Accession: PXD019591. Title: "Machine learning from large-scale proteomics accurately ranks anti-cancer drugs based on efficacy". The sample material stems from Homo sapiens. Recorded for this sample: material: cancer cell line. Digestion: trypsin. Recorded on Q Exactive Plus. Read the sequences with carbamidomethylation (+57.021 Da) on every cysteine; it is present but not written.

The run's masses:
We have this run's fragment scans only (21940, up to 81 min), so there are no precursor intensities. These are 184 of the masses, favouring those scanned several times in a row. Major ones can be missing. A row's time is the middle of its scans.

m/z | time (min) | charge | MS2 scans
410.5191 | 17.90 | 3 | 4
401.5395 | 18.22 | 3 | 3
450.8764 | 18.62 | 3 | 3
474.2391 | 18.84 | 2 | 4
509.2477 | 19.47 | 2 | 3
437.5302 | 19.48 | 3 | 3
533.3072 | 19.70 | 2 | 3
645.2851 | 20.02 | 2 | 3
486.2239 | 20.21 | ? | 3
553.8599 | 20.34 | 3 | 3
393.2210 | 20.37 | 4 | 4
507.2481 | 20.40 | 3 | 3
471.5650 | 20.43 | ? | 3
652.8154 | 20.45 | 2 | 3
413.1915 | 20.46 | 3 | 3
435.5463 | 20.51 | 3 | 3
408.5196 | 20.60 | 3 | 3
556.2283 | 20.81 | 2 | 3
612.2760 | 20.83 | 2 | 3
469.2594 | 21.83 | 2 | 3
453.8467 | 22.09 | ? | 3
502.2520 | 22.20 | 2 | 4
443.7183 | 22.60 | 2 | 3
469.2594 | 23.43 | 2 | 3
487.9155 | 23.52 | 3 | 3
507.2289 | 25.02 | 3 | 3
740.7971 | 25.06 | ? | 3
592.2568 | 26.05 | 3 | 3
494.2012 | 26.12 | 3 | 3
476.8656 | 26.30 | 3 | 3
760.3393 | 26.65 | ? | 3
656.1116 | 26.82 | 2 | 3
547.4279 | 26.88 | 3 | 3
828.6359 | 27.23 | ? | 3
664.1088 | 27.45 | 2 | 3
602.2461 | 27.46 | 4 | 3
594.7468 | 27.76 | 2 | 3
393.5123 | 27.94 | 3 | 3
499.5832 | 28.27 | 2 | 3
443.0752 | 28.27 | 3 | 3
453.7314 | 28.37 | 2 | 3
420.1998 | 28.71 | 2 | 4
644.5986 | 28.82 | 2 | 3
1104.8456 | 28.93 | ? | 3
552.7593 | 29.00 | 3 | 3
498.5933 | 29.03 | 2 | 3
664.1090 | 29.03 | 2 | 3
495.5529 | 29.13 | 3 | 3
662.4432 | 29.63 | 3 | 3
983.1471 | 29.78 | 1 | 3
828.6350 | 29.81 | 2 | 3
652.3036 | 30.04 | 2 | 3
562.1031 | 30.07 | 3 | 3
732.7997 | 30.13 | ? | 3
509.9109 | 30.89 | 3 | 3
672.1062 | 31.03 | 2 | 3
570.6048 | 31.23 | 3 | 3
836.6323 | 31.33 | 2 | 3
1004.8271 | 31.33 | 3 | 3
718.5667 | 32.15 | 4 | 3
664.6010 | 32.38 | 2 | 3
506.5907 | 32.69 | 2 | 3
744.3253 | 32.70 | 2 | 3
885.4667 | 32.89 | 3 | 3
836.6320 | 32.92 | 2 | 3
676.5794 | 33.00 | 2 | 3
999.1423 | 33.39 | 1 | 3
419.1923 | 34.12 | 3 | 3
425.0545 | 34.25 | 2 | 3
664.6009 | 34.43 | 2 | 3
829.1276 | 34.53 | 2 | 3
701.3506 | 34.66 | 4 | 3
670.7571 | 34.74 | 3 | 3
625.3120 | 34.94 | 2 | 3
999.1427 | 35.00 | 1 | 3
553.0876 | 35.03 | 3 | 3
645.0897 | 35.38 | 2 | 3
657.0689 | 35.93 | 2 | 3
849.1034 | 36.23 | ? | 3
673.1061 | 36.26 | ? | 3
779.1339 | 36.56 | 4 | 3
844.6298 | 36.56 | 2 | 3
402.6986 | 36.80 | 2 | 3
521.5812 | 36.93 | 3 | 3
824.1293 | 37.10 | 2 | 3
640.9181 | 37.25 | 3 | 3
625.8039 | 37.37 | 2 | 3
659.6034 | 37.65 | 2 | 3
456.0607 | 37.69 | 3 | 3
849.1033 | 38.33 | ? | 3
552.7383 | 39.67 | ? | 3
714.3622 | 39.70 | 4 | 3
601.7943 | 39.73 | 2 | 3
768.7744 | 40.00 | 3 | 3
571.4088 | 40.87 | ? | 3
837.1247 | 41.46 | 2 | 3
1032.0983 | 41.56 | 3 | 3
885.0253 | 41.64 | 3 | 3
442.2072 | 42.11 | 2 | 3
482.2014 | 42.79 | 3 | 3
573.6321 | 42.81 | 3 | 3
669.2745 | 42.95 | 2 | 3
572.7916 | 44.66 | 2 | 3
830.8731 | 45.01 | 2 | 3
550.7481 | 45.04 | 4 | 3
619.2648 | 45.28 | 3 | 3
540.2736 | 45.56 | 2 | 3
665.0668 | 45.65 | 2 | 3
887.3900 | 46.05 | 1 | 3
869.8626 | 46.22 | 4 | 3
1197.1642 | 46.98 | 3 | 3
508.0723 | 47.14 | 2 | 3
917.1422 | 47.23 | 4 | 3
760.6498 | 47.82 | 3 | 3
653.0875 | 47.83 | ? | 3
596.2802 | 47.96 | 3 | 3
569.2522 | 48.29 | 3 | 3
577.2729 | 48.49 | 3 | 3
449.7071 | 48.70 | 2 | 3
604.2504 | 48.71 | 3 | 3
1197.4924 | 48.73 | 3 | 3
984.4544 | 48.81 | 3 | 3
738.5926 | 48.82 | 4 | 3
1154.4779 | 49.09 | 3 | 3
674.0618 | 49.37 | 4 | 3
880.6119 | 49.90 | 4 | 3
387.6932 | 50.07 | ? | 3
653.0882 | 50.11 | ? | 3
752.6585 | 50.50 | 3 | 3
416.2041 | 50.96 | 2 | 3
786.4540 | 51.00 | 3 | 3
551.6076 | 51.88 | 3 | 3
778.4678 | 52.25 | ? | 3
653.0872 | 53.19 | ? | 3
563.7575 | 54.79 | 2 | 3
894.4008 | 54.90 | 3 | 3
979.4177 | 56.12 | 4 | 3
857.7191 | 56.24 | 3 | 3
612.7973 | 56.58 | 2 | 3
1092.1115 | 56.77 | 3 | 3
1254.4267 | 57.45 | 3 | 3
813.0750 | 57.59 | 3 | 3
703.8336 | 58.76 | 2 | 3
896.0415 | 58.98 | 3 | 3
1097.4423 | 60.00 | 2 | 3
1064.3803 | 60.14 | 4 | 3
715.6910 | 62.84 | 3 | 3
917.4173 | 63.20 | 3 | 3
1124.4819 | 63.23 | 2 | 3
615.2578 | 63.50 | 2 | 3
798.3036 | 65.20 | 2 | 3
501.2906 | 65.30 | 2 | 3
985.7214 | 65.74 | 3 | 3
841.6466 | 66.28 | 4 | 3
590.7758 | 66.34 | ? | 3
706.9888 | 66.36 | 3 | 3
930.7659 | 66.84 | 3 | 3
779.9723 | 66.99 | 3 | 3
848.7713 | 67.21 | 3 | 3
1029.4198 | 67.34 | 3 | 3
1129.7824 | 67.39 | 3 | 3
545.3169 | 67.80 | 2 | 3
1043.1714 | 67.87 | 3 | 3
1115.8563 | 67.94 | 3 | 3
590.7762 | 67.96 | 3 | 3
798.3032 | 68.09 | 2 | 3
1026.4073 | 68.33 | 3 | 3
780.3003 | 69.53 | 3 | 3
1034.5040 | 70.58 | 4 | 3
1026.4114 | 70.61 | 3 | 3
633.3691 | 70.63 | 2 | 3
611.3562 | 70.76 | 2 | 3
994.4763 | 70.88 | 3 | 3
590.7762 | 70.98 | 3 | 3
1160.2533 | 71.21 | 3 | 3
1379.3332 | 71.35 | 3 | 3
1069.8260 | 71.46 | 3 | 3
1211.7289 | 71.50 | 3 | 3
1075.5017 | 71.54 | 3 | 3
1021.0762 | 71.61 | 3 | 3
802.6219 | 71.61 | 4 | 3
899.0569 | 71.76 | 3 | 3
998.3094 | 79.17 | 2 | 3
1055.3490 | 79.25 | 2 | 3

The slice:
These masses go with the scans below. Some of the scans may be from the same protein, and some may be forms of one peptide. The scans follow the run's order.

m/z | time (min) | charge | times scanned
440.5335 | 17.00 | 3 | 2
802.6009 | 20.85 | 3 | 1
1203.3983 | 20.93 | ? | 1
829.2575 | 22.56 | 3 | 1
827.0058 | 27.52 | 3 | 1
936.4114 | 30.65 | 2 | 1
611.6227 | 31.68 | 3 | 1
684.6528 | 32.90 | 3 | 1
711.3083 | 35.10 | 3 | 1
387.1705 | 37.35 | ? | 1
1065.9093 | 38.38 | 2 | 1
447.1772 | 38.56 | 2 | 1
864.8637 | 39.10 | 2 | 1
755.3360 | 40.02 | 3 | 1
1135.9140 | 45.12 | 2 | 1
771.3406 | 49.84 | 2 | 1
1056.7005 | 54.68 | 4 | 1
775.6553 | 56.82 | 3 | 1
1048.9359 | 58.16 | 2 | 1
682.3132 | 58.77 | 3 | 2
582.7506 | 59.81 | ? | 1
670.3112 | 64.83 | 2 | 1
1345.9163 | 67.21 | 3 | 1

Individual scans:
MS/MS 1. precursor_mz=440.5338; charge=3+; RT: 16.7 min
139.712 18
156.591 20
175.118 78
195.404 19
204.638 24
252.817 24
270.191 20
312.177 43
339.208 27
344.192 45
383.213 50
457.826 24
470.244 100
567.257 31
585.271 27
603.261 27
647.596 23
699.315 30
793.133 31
Explained peaks:
ion	m/z
y1+	175.118
y2+	312.177
y2++	156.591
y3+	383.213
y4+	470.244
y5+	585.271
y6+	699.315
b2+	270.191
y5-H2O+	567.257
b3-H3PO4+	339.208
b5-H2O+	603.261
Candidate peptides: {"LRS[Phospho]PSNDSAHR": 0.95}
From: Zinc finger CCCH domain-containing protein 13 (ZC3H13, Q5T200)

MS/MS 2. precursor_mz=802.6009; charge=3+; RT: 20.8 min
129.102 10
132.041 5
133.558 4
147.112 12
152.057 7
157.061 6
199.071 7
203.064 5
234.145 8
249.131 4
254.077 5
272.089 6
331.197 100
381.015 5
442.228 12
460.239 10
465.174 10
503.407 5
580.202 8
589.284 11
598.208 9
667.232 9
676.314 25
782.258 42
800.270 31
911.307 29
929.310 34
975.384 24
Explained peaks:
ion	m/z
y1+	147.112
y2+	234.145
y3+	331.197
y4+	460.239
y5+	589.284
y6+	676.314
b5+	598.208
b7+	800.270
b8+	929.310
y1-H2O+	129.102
y4-H2O+	442.228
y9-H3PO4+	975.384
b2-H2O+	199.071
b4-H2O+	465.174
b5-H2O+	580.202
b7-H2O+	782.258
b8-H2O+	911.307
DS internal	203.064
Candidate peptides: {"ESEHDSDESSDDDS[Phospho]DSEEPSK": 0.75, "ESEHDSDESS[Phospho]DDDSDSEEPSK": 0.15, "ESEHDSDES[Phospho]SDDDSDSEEPSK": 0.10}
From: Receptor-type tyrosine-protein phosphatase C (PTPRC, P08575)

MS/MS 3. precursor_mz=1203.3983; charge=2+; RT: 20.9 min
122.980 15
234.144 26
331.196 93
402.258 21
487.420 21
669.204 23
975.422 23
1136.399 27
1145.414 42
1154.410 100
Explained peaks:
ion	m/z
y2+	234.144
y3+	331.196
p-H3PO4++	1154.410
Candidate peptides: {"ESEHDSDESSDDDSDS[Phospho]EEPSK": 0.15, "ESEHDSDESSDDDS[Phospho]DSEEPSK": 0.15, "ESEHDSDESS[Phospho]DDDSDSEEPSK": 0.10, "ES[Phospho]EHDSDESSDDDSDSEEPSK": 0.10, "anything else": 0.50}
From: Receptor-type tyrosine-protein phosphatase C (PTPRC, P08575), if the peptide is right

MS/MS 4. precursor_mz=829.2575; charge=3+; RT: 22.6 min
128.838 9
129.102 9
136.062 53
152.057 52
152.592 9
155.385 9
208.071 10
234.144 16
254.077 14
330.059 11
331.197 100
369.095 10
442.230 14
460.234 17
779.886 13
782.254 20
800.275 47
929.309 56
Explained peaks:
ion	m/z
y2+	234.144
y3+	331.197
b7+	800.275
b8+	929.309
y1-H2O+	129.102
y4-H2O+	442.230
b7-H2O+	782.254
Candidate peptides: {"ESEHDSDESS[Phospho]DDDS[Phospho]DSEEPSK": 0.25, "ESEHDSDESSDDDS[Phospho]DS[Phospho]EEPSK": 0.20, "ESEHDSDESS[Phospho]DDDSDS[Phospho]EEPSK": 0.15, "ESEHDSDES[Phospho]SDDDS[Phospho]DSEEPSK": 0.10, "anything else": 0.30}
From: Receptor-type tyrosine-protein phosphatase C (PTPRC, P08575), if the peptide is right

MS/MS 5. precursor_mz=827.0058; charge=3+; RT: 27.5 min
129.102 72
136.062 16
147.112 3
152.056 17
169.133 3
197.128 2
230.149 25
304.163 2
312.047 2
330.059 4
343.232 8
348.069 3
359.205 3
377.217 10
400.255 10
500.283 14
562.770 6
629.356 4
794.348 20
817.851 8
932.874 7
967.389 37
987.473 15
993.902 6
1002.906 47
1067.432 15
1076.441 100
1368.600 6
Explained peaks:
ion	m/z
y1+	147.112
y3+	343.232
y4+	400.255
y7+	629.356
y10+	987.473
y11++	562.770
y13+	1368.600
y15++	817.851
y17++	932.874
b2+	230.149
b3+	377.217
y1-H2O+	129.102
y18-H3PO4++	967.389
y19-H3PO4++	1002.906
y20-H3PO4++	1076.441
b3-H2O+	359.205
p-H3PO4+++	794.348
PV-CO internal	169.133
PV internal	197.128
Candidate peptides: {"TKFAS[Phospho]DDEHDEHDENGATGPVK": 0.99}
From: Lupus La protein (SSB, P05455)

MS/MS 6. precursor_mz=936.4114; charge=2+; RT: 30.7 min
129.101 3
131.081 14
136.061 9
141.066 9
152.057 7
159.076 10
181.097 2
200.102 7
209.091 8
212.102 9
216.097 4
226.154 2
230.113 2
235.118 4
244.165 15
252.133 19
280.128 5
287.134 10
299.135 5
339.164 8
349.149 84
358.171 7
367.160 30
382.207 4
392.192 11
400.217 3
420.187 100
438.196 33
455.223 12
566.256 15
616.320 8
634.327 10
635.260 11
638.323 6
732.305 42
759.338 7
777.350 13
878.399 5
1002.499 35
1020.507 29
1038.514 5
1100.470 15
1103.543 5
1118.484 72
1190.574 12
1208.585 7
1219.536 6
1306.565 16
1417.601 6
Explained peaks:
ion	m/z
y2+	244.165
y6+	732.305
y10+	1118.484
y11+	1219.536
y12+	1306.565
b2+	209.091
b3+	280.128
b4+	367.160
b5+	438.196
b6+	566.256
y1-H2O+	129.101
y2-H2O+	226.154
y4-H3PO4+	400.217
y6-H3PO4+	634.327
y10-H3PO4+	1020.507
y10-H2O+	1100.470
y12-H3PO4+	1208.585
y13-NH3+	1417.601
b4-H2O+	349.149
b5-H2O+	420.187
a2+	181.097
a3+	252.133
a4+	339.164
AS-CO internal	131.081
AS-H2O internal	141.066
AS internal	159.076
AQ internal	200.102
ASA-H2O internal	212.102
QS internal	216.097
ASA internal	230.113
PH internal	235.118
SAQ internal	287.134
ASAQ internal	358.171
PASAQ internal	455.223
Candidate peptides: {"[Gln->pyro-Glu]-QPASAQSTPSTTPHSS[Phospho]PK": 0.80, "[Gln->pyro-Glu]-QPASAQSTPSTTPHS[Phospho]SPK": 0.20}
From: Putative monooxygenase p33MONOX (KIAA1191, Q96A73)

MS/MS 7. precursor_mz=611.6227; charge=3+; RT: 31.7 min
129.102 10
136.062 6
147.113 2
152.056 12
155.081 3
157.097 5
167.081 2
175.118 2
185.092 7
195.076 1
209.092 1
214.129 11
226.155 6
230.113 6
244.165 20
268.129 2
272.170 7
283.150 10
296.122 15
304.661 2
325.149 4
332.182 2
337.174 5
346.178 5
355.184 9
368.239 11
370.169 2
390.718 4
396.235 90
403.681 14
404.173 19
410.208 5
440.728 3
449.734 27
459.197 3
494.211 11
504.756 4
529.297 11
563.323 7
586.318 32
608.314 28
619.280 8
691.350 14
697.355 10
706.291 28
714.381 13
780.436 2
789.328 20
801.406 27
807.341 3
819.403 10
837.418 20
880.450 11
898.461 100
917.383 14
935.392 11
Explained peaks:
ion	m/z
y1+	147.113
y2+	244.165
y5+	529.297
y6+	586.318
y7+	714.381
y8+	801.406
y9+	898.461
y9++	449.734
b2+	214.129
b4+	494.211
b6+	706.291
b7+	807.341
b7++	404.173
b8+	935.392
y1-H2O+	129.102
y2-H2O+	226.155
y7-NH3+	697.355
y9-H2O+	880.450
y9-H2O++	440.728
y10-H2O++	504.756
b3-H3PO4+	283.150
b4-H3PO4+	396.235
b6-H3PO4+	608.314
b6-H3PO4++	304.661
b7-H2O+	789.328
b7-H3PO4++	355.184
b8-H3PO4+	837.418
b8-H2O+	917.383
b8-H2O++	459.197
GP internal	155.081
PS-CO internal	157.097
PS-H2O internal	167.081
PS internal	185.092
TQ internal	230.113
PSQG internal	370.169
Candidate peptides: {"RGS[Phospho]LPDTQPSQGPSTPK": 0.99}
From: Kinesin-like protein KIF18B (KIF18B, Q86Y91)

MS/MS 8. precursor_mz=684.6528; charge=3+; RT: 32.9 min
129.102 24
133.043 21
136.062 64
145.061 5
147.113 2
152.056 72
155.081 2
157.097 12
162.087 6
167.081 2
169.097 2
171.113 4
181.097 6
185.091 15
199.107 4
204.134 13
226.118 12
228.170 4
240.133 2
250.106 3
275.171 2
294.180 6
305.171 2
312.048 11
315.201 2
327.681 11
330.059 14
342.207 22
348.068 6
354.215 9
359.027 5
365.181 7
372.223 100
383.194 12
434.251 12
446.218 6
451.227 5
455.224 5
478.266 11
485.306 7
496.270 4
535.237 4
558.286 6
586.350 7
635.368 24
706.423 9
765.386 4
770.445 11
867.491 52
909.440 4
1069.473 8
Explained peaks:
ion	m/z
y1+	147.113
y2+	204.134
y3+	275.171
y4+	372.223
y5+	485.306
y6+	586.350
y7++	342.207
y8+	770.445
y9+	867.491
y9++	434.251
b2+	228.170
b3+	315.201
y1-H2O+	129.102
y4-H2O+	354.215
b6-H3PO4+	558.286
PAG internal	226.118
PSPT internal	383.194
imm(C(cam))	133.043
Candidate peptides: {"KVSSSS[Phospho]PQSGCPSPTIPAGK": 0.50, "KVSSS[Phospho]SPQSGCPSPTIPAGK": 0.15, "KVSSSSPQS[Phospho]GCPSPTIPAGK": 0.15, "KVSS[Phospho]SSPQSGCPSPTIPAGK": 0.15}
From: Putative Polycomb group protein ASXL2 (ASXL2, Q76L83)

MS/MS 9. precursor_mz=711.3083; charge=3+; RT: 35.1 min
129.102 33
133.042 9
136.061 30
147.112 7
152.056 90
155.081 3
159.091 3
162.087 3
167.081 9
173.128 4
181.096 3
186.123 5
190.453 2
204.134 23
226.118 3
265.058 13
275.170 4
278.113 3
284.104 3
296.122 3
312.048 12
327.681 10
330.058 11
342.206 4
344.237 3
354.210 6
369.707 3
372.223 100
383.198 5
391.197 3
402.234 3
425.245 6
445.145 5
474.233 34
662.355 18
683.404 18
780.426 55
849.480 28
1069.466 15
Explained peaks:
ion	m/z
y1+	147.112
y2+	204.134
y3+	275.170
y4+	372.223
y7+	683.404
y7++	342.206
y9++	474.233
b4+	402.234
y1-H2O+	129.102
y2-H2O+	186.123
y4-H2O+	354.210
y9-H3PO4+	849.480
y9-H3PO4++	425.245
PAG internal	226.118
imm(C(cam))	133.042
Candidate peptides: {"KVSSSS[Phospho]PQSGCPS[Phospho]PTIPAGK": 0.55, "KVSSS[Phospho]SPQSGCPS[Phospho]PTIPAGK": 0.25, "KVSSSSPQS[Phospho]GCPS[Phospho]PTIPAGK": 0.05, "anything else": 0.15}
From: Putative Polycomb group protein ASXL2 (ASXL2, Q76L83)

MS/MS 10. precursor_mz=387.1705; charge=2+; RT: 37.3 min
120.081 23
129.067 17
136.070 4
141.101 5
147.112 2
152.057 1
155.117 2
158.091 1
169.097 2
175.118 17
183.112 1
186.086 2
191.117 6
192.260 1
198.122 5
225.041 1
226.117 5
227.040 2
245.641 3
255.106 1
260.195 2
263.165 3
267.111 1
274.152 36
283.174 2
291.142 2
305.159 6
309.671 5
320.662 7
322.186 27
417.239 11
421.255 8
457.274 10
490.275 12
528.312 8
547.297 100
Explained peaks:
ion	m/z
y1+	175.118
y2+	322.186
y3+	421.255
b2+	129.067
b3+	186.086
y2-NH3+	305.159
y4-H3PO4+	490.275
y4-H3PO4++	245.641
y5-H3PO4+	547.297
y5-H3PO4++	274.152
y6-H3PO4++	309.671
b4-H3PO4+	255.106
a3+	158.091
imm(F)	120.081
Candidate peptides: {"GAGS[Phospho]VFR": 0.99}
From: Large ribosomal subunit protein uL2 (RPL8, P62917)

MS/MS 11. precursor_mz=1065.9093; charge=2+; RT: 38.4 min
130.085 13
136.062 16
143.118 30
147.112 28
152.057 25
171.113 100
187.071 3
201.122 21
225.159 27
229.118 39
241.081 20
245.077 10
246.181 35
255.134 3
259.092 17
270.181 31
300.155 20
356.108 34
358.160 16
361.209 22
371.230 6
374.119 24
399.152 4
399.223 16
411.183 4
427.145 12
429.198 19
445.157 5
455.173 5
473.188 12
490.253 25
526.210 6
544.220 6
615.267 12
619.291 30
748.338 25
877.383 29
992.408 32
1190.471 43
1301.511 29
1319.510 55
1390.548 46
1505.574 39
Explained peaks:
ion	m/z
y1+	147.112
y2+	246.181
y3+	361.209
y4+	490.253
y5+	619.291
y6+	748.338
y7+	877.383
y8+	992.408
b2+	171.113
b3+	270.181
b4+	399.223
y1-NH3+	130.085
y10-H3PO4+	1190.471
y11-H3PO4+	1319.510
y12-H3PO4+	1390.548
y13-H3PO4+	1505.574
a2+	143.118
a4+	371.230
DA internal	187.071
VE-CO internal	201.122
VE internal	229.118
EE-H2O internal	241.081
ED internal	245.077
EE internal	259.092
AVE internal	300.155
EED-H2O internal	356.108
VEE internal	358.160
EED internal	374.119
AVEE internal	429.198
EEDA internal	445.157
VEED internal	473.188
Candidate peptides: {"VAVEEDAES[Phospho]EDEEEEDVK": 0.99}
From: Nucleophosmin (NPM1, P06748)

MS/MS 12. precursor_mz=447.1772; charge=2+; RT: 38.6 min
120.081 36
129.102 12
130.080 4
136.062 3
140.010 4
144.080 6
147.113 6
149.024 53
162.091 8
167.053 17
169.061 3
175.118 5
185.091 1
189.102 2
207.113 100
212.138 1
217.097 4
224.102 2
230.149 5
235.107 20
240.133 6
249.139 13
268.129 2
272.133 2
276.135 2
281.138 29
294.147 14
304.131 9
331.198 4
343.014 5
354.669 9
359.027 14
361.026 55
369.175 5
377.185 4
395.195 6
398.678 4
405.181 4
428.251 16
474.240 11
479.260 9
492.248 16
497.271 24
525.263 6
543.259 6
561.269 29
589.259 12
Explained peaks:
ion	m/z
y1+	147.113
y2+	294.147
y3+	395.195
y4+	492.248
b2+	235.107
y1-H2O+	129.102
y2-CH4SO+	230.149
y2-H2O+	276.135
y3-CH4SO+	331.198
y3-H2O+	377.185
y4-CH4SO+	428.251
y4-H2O+	474.240
y5-H3PO4+	561.269
y5-H3PO4++	281.138
y6-H3PO4++	354.669
b2-H2O+	217.097
b3-H3PO4+	304.131
a2+	207.113
imm(F)	120.081
Candidate peptides: {"SFS[Phospho]PTM[Oxidation]K": 0.99}
From: Protein strawberry notch homolog 1 (SBNO1, A3KN83)

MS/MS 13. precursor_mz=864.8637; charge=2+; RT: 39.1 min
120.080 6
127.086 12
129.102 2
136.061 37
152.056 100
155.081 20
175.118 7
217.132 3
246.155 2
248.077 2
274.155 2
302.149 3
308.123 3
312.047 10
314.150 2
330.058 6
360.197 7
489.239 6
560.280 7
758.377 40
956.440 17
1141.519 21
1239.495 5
Explained peaks:
ion	m/z
y1+	175.118
y2+	246.155
y3+	360.197
y4+	489.239
y5+	560.280
y7+	758.377
y11+	1239.495
b2+	155.081
b3+	302.149
y9-H3PO4+	956.440
y11-H3PO4+	1141.519
a2+	127.086
a3+	274.155
imm(F)	120.080
Candidate peptides: {"GPFSTGQES[Phospho]PTAENAR": 0.99}
From: Ribosomal biogenesis protein LAS1L (LAS1L, Q9Y4W2)

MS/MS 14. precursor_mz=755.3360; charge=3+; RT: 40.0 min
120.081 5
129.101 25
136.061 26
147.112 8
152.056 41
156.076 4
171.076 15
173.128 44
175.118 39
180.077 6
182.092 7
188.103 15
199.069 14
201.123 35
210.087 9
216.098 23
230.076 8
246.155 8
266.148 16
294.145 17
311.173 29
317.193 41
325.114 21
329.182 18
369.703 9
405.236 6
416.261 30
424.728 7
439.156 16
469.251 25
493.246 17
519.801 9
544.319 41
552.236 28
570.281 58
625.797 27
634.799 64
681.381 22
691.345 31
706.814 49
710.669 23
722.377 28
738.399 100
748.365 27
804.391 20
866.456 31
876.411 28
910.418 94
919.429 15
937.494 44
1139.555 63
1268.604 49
Explained peaks:
ion	m/z
y1+	175.118
y2+	246.155
y3+	317.193
y4+	416.261
y5+	544.319
y6+	681.381
y7+	738.399
y7++	369.703
y8+	866.456
y9+	937.494
y9++	469.251
y11+	1139.555
y11++	570.281
y12+	1268.604
y12++	634.799
y13++	691.345
y14++	748.365
b2+	216.098
b3+	329.182
y12-H2O++	625.797
y18-H3PO4++	919.429
b2-NH3+	199.069
b3-H2O+	311.173
a2+	188.103
SL-CO internal	173.128
SL internal	201.123
DN internal	230.076
LSS[Phospho]A internal	439.156
Candidate peptides: {"QSLSS[Phospho]ADNLESDAQGHQVAAR": 0.65, "QSLS[Phospho]SADNLESDAQGHQVAAR": 0.35}
From: Brefeldin A-inhibited guanine nucleotide-exchange protein 2 (ARFGEF2, Q9Y6D5)

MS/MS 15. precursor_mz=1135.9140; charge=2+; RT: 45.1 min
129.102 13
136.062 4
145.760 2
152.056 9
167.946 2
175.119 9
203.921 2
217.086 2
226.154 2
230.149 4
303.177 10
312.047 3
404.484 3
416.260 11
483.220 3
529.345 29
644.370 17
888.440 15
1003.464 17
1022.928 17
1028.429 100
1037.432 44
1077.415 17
Explained peaks:
ion	m/z
y1+	175.119
y2+	303.177
y3+	416.260
y4+	529.345
y5+	644.370
y7+	888.440
y8+	1003.464
b2+	230.149
Candidate peptides: {"KTS[Phospho]SDDES[Phospho]EEDEDDLLQR": 0.30, "KTSS[Phospho]DDES[Phospho]EEDEDDLLQR": 0.30, "KTS[Phospho]S[Phospho]DDESEEDEDDLLQR": 0.25, "anything else": 0.15}
From: U3 small nucleolar RNA-associated protein 18 homolog (UTP18, Q9Y5J1)

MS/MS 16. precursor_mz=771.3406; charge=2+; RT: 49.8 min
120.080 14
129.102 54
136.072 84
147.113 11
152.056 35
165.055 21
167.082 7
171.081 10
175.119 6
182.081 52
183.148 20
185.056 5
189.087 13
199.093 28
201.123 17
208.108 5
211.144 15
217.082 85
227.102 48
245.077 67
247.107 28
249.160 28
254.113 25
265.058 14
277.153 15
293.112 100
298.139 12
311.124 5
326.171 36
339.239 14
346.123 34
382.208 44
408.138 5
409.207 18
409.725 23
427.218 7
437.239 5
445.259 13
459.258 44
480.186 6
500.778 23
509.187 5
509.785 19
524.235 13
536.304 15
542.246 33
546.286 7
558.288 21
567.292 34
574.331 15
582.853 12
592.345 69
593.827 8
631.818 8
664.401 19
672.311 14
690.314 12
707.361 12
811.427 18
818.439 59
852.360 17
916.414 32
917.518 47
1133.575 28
Explained peaks:
ion	m/z
y1+	182.081
y2+	311.124
y7+	852.360
b2+	265.058
b4+	480.186
b6+	690.314
b8+	916.414
y2-H2O+	293.112
y3-H2O+	408.138
y4-H2O+	509.187
b2-H3PO4+	167.082
b3-H3PO4+	254.113
b4-H3PO4+	382.208
b6-H3PO4+	592.345
b6-H2O+	672.311
b8-H3PO4+	818.439
b8-H3PO4++	409.725
b9-H3PO4+	917.518
b9-H3PO4++	459.258
b10-H3PO4++	509.785
b11-H3PO4+	1133.575
b11-H3PO4++	567.292
b12-H3PO4++	631.818
PL-CO internal	183.148
TD-CO internal	189.087
VT internal	201.123
PL internal	211.144
TD internal	217.082
PE internal	227.102
DE internal	245.077
PEV internal	326.171
KPL internal	339.239
TDE internal	346.123
PEVT internal	427.218
PLPE internal	437.239
PLPEV internal	536.304
PEVTD internal	542.246
Candidate peptides: {"S[Phospho]PSKPLPEVTDEY": 0.98}
From: Lupus La protein (SSB, P05455)

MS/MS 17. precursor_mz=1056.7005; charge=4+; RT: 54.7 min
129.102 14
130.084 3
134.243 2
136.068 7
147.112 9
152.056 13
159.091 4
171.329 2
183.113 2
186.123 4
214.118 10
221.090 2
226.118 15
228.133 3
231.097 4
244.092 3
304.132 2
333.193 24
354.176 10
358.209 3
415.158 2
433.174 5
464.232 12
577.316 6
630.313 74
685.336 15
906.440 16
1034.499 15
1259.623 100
Explained peaks:
ion	m/z
y1+	147.112
y2+	333.193
y3+	464.232
y4+	577.316
y7+	906.440
y8+	1034.499
y10+	1259.623
y10++	630.313
b2+	221.090
y1-H2O+	129.102
y1-NH3+	130.084
y11-H2O++	685.336
b3-H3PO4+	304.132
b4-H3PO4+	433.174
QP internal	226.118
LN internal	228.133
ET internal	231.097
NE internal	244.092
QPQ internal	354.176
NQGD internal	415.158
imm(W)	159.091
Candidate peptides: {"YGT[Phospho]ELNQGDMKPPSYDSDEGNETEVQPQQNSQLMWK": 0.30, "YGTELNQGDMKPPS[Phospho]YDSDEGNETEVQPQQNSQLMWK": 0.20, "YGTELNQGDMKPPSYDS[Phospho]DEGNETEVQPQQNSQLMWK": 0.20, "YGTELNQGDMKPPSYDSDEGNET[Phospho]EVQPQQNSQLMWK": 0.10, "anything else": 0.20}
From: Striatin (STRN, O43815)

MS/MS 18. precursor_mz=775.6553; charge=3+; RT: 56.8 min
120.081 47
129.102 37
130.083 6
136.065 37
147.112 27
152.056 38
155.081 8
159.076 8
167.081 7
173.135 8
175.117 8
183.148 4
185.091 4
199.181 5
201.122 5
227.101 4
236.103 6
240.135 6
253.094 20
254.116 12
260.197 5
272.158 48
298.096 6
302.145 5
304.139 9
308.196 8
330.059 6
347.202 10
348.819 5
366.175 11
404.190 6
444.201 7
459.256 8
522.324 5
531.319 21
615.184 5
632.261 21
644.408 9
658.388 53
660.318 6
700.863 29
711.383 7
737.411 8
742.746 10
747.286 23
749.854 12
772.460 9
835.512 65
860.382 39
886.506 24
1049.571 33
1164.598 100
Explained peaks:
ion	m/z
y1+	147.112
y3+	444.201
y5+	632.261
y6+	747.286
y7+	860.382
y1-H2O+	129.102
b2-H3PO4+	167.081
b3-H3PO4+	254.116
imm(F)	120.081
Candidate peptides: {"S[Phospho]PSYTNDSTATFIIDGMHCK": 0.55, "SPSYTNDSTAT[Phospho]FIIDGMHCK": 0.10, "SPS[Phospho]YTNDSTATFIIDGMHCK": 0.10, "anything else": 0.25}
From: Copper-transporting ATPase 1 (ATP7A, Q04656), if the peptide is right

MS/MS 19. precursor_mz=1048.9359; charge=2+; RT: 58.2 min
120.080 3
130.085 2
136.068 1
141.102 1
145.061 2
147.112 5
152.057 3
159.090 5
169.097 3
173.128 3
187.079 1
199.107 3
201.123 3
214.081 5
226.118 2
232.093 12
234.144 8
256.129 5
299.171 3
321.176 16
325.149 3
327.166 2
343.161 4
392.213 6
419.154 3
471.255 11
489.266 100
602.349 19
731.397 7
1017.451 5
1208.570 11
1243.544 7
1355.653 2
Explained peaks:
ion	m/z
y1+	147.112
y2+	234.144
y3+	321.176
y4+	392.213
y5+	489.266
y6+	602.349
y7+	731.397
y11+	1208.570
y12+	1355.653
b2+	145.061
b3+	232.093
y1-NH3+	130.085
y5-H2O+	471.255
b3-H2O+	214.081
b4-H2O+	327.166
PA-CO internal	141.102
PA internal	169.097
SL-CO internal	173.128
SL internal	201.123
PAS internal	256.129
PASS internal	343.161
imm(F)	120.080
Candidate peptides: {"SGSLDDS[Phospho]FSDFQELPASSK": 0.80, "SGS[Phospho]LDDSFSDFQELPASSK": 0.15}
From: Synergin gamma (SYNRG, Q9UMZ2)

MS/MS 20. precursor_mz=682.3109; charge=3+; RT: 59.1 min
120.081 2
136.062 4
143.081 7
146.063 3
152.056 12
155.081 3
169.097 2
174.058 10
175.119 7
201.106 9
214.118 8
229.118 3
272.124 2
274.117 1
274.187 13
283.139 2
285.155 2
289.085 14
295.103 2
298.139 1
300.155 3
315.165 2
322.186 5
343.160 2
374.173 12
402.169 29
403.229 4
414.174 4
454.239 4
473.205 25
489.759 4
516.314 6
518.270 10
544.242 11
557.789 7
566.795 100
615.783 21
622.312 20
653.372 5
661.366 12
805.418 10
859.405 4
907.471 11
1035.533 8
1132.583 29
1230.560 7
Explained peaks:
ion	m/z
y1+	175.119
y2+	274.187
y3+	403.229
y4+	516.314
y5+	653.372
y11+	1230.560
y11++	615.783
b1+	174.058
b2+	289.085
b3+	402.169
b4+	473.205
b5+	544.242
y8-H3PO4+	907.471
y8-H3PO4++	454.239
y9-H3PO4++	489.759
y10-H3PO4+	1035.533
y10-H3PO4++	518.270
y11-H3PO4+	1132.583
y11-H3PO4++	566.795
a1+	146.063
a3+	374.173
AA internal	143.081
PG internal	155.081
AAA internal	214.118
DL internal	229.118
AAE internal	272.124
PGAG internal	283.139
AAAA internal	285.155
AEP internal	298.139
DLA internal	300.155
AAAE internal	343.160
Candidate peptides: {"[Acetyl]-MDLAAAAEPGAGS[Phospho]QHLEVR": 0.99}
From: DNA replication licensing factor MCM6 (MCM6, Q14566)

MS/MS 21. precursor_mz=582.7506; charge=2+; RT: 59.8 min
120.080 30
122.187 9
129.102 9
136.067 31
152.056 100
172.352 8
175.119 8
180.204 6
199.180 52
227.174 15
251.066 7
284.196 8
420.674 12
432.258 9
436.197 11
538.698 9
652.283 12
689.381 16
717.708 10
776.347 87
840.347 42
Explained peaks:
ion	m/z
y1+	175.119
y3+	436.197
b2+	227.174
b3+	284.196
y5-H3PO4+	652.283
y7-H3PO4+	840.347
y7-H3PO4++	420.674
a2+	199.180
imm(F)	120.080
Candidate peptides: {"LLGMS[Phospho]FM[Oxidation]NR": 0.98}
From: Leucyl-cystinyl aminopeptidase (LNPEP, Q9UIQ6)

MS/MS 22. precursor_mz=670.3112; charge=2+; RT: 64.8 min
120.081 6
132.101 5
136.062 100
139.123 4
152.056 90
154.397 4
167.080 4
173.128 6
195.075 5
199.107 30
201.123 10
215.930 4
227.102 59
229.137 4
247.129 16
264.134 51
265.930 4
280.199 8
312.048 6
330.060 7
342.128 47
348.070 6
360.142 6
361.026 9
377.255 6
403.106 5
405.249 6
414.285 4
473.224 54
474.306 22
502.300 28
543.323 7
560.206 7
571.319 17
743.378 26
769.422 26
Explained peaks:
ion	m/z
y1+	132.101
y2+	247.129
y4+	473.224
b2+	199.107
b5+	560.206
b8-H3PO4+	769.422
Candidate peptides: {"TPS[Phospho]PPPPIPEDI": 0.80, "anything else": 0.20}
From: Zinc finger CCCH domain-containing protein 13 (ZC3H13, Q5T200), if the peptide is right

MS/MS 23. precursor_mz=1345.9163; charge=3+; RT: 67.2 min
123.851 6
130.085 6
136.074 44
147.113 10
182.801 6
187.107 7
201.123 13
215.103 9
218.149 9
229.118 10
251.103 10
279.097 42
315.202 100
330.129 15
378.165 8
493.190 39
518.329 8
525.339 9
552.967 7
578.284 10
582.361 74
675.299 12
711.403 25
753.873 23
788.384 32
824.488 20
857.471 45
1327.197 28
Explained peaks:
ion	m/z
y1+	147.113
y2+	218.149
y3+	315.202
y5+	525.339
y6+	582.361
y7+	711.403
y8+	824.488
b2+	279.097
b3+	378.165
b4+	493.190
y1-NH3+	130.085
y2-NH3+	201.123
y16-H3PO4++	753.873
b6-H2O+	675.299
b7-H2O+	788.384
a2+	251.103
DV-CO internal	187.107
DV internal	215.103
DL internal	229.118
DVD internal	330.129
imm(Y)	136.074
Candidate peptides: {"YDVDLSLTTQDTEHDMVISTS[Phospho]PS[Phospho]GGSEADIEGPLPAK": 0.20, "YDVDLSLTTQDTEHDMVISTS[Phospho]PSGGS[Phospho]EADIEGPLPAK": 0.20, "YDVDLSLTTQDTEHDMVIS[Phospho]TSPSGGS[Phospho]EADIEGPLPAK": 0.05, "YDVDLSLTTQDTEHDMVIS[Phospho]TSPS[Phospho]GGSEADIEGPLPAK": 0.05, "anything else": 0.50}
From: Protein SON (SON, P18583), if the peptide is right

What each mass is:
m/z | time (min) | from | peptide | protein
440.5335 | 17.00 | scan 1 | LRS[Phospho]PSNDSAHR | ZC3H13
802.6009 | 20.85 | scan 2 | ESEHDSDESSDDDS[Phospho]DSEEPSK (site uncertain) | PTPRC
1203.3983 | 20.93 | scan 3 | ESEHDSDESSDDDSDS[Phospho]EEPSK (only a guess) | PTPRC, if the peptide is right
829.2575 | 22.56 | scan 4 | ESEHDSDESS[Phospho]DDDS[Phospho]DSEEPSK (only a guess) | PTPRC, if the peptide is right
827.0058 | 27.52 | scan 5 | TKFAS[Phospho]DDEHDEHDENGATGPVK | SSB
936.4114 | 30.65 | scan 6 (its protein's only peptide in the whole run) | [Gln->pyro-Glu]-QPASAQSTPSTTPHSS[Phospho]PK (site uncertain) | KIAA1191 (rests on one peptide)
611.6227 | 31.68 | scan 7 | RGS[Phospho]LPDTQPSQGPSTPK | KIF18B
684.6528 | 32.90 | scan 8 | KVSSSS[Phospho]PQSGCPSPTIPAGK (site uncertain) | ASXL2
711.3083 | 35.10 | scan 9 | KVSSSS[Phospho]PQSGCPS[Phospho]PTIPAGK (site uncertain) | ASXL2
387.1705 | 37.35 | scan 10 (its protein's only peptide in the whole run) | GAGS[Phospho]VFR | RPL8 (rests on one peptide)
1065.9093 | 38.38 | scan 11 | VAVEEDAES[Phospho]EDEEEEDVK | NPM1
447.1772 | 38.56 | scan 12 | SFS[Phospho]PTM[Oxidation]K | SBNO1
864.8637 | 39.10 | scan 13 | GPFSTGQES[Phospho]PTAENAR | LAS1L
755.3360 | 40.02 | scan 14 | QSLSS[Phospho]ADNLESDAQGHQVAAR (site uncertain) | ARFGEF2
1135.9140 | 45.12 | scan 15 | KTS[Phospho]SDDES[Phospho]EEDEDDLLQR (site uncertain) | UTP18
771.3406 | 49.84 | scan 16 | S[Phospho]PSKPLPEVTDEY | SSB
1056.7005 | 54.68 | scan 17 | YGT[Phospho]ELNQGDMKPPSYDSDEGNETEVQPQQNSQLMWK (site uncertain) | STRN
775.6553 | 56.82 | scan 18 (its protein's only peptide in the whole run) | S[Phospho]PSYTNDSTATFIIDGMHCK (uncertain) | ATP7A, if the peptide is right (rests on one peptide)
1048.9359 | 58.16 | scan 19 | SGSLDDS[Phospho]FSDFQELPASSK (site uncertain) | SYNRG
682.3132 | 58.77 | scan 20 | [Acetyl]-MDLAAAAEPGAGS[Phospho]QHLEVR | MCM6
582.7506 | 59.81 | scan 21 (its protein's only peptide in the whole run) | LLGMS[Phospho]FM[Oxidation]NR | LNPEP (rests on one peptide)
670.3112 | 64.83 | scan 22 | TPS[Phospho]PPPPIPEDI (uncertain) | ZC3H13, if the peptide is right
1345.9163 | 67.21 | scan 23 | YDVDLSLTTQDTEHDMVISTS[Phospho]PS[Phospho]GGSEADIEGPLPAK (only a guess) | SON, if the peptide is right

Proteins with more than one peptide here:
- Scans 5 and 16: 2 peptides of Lupus La protein (SSB, P05455). These scans cover residues 92-104 and 362-383 of its 408 residues.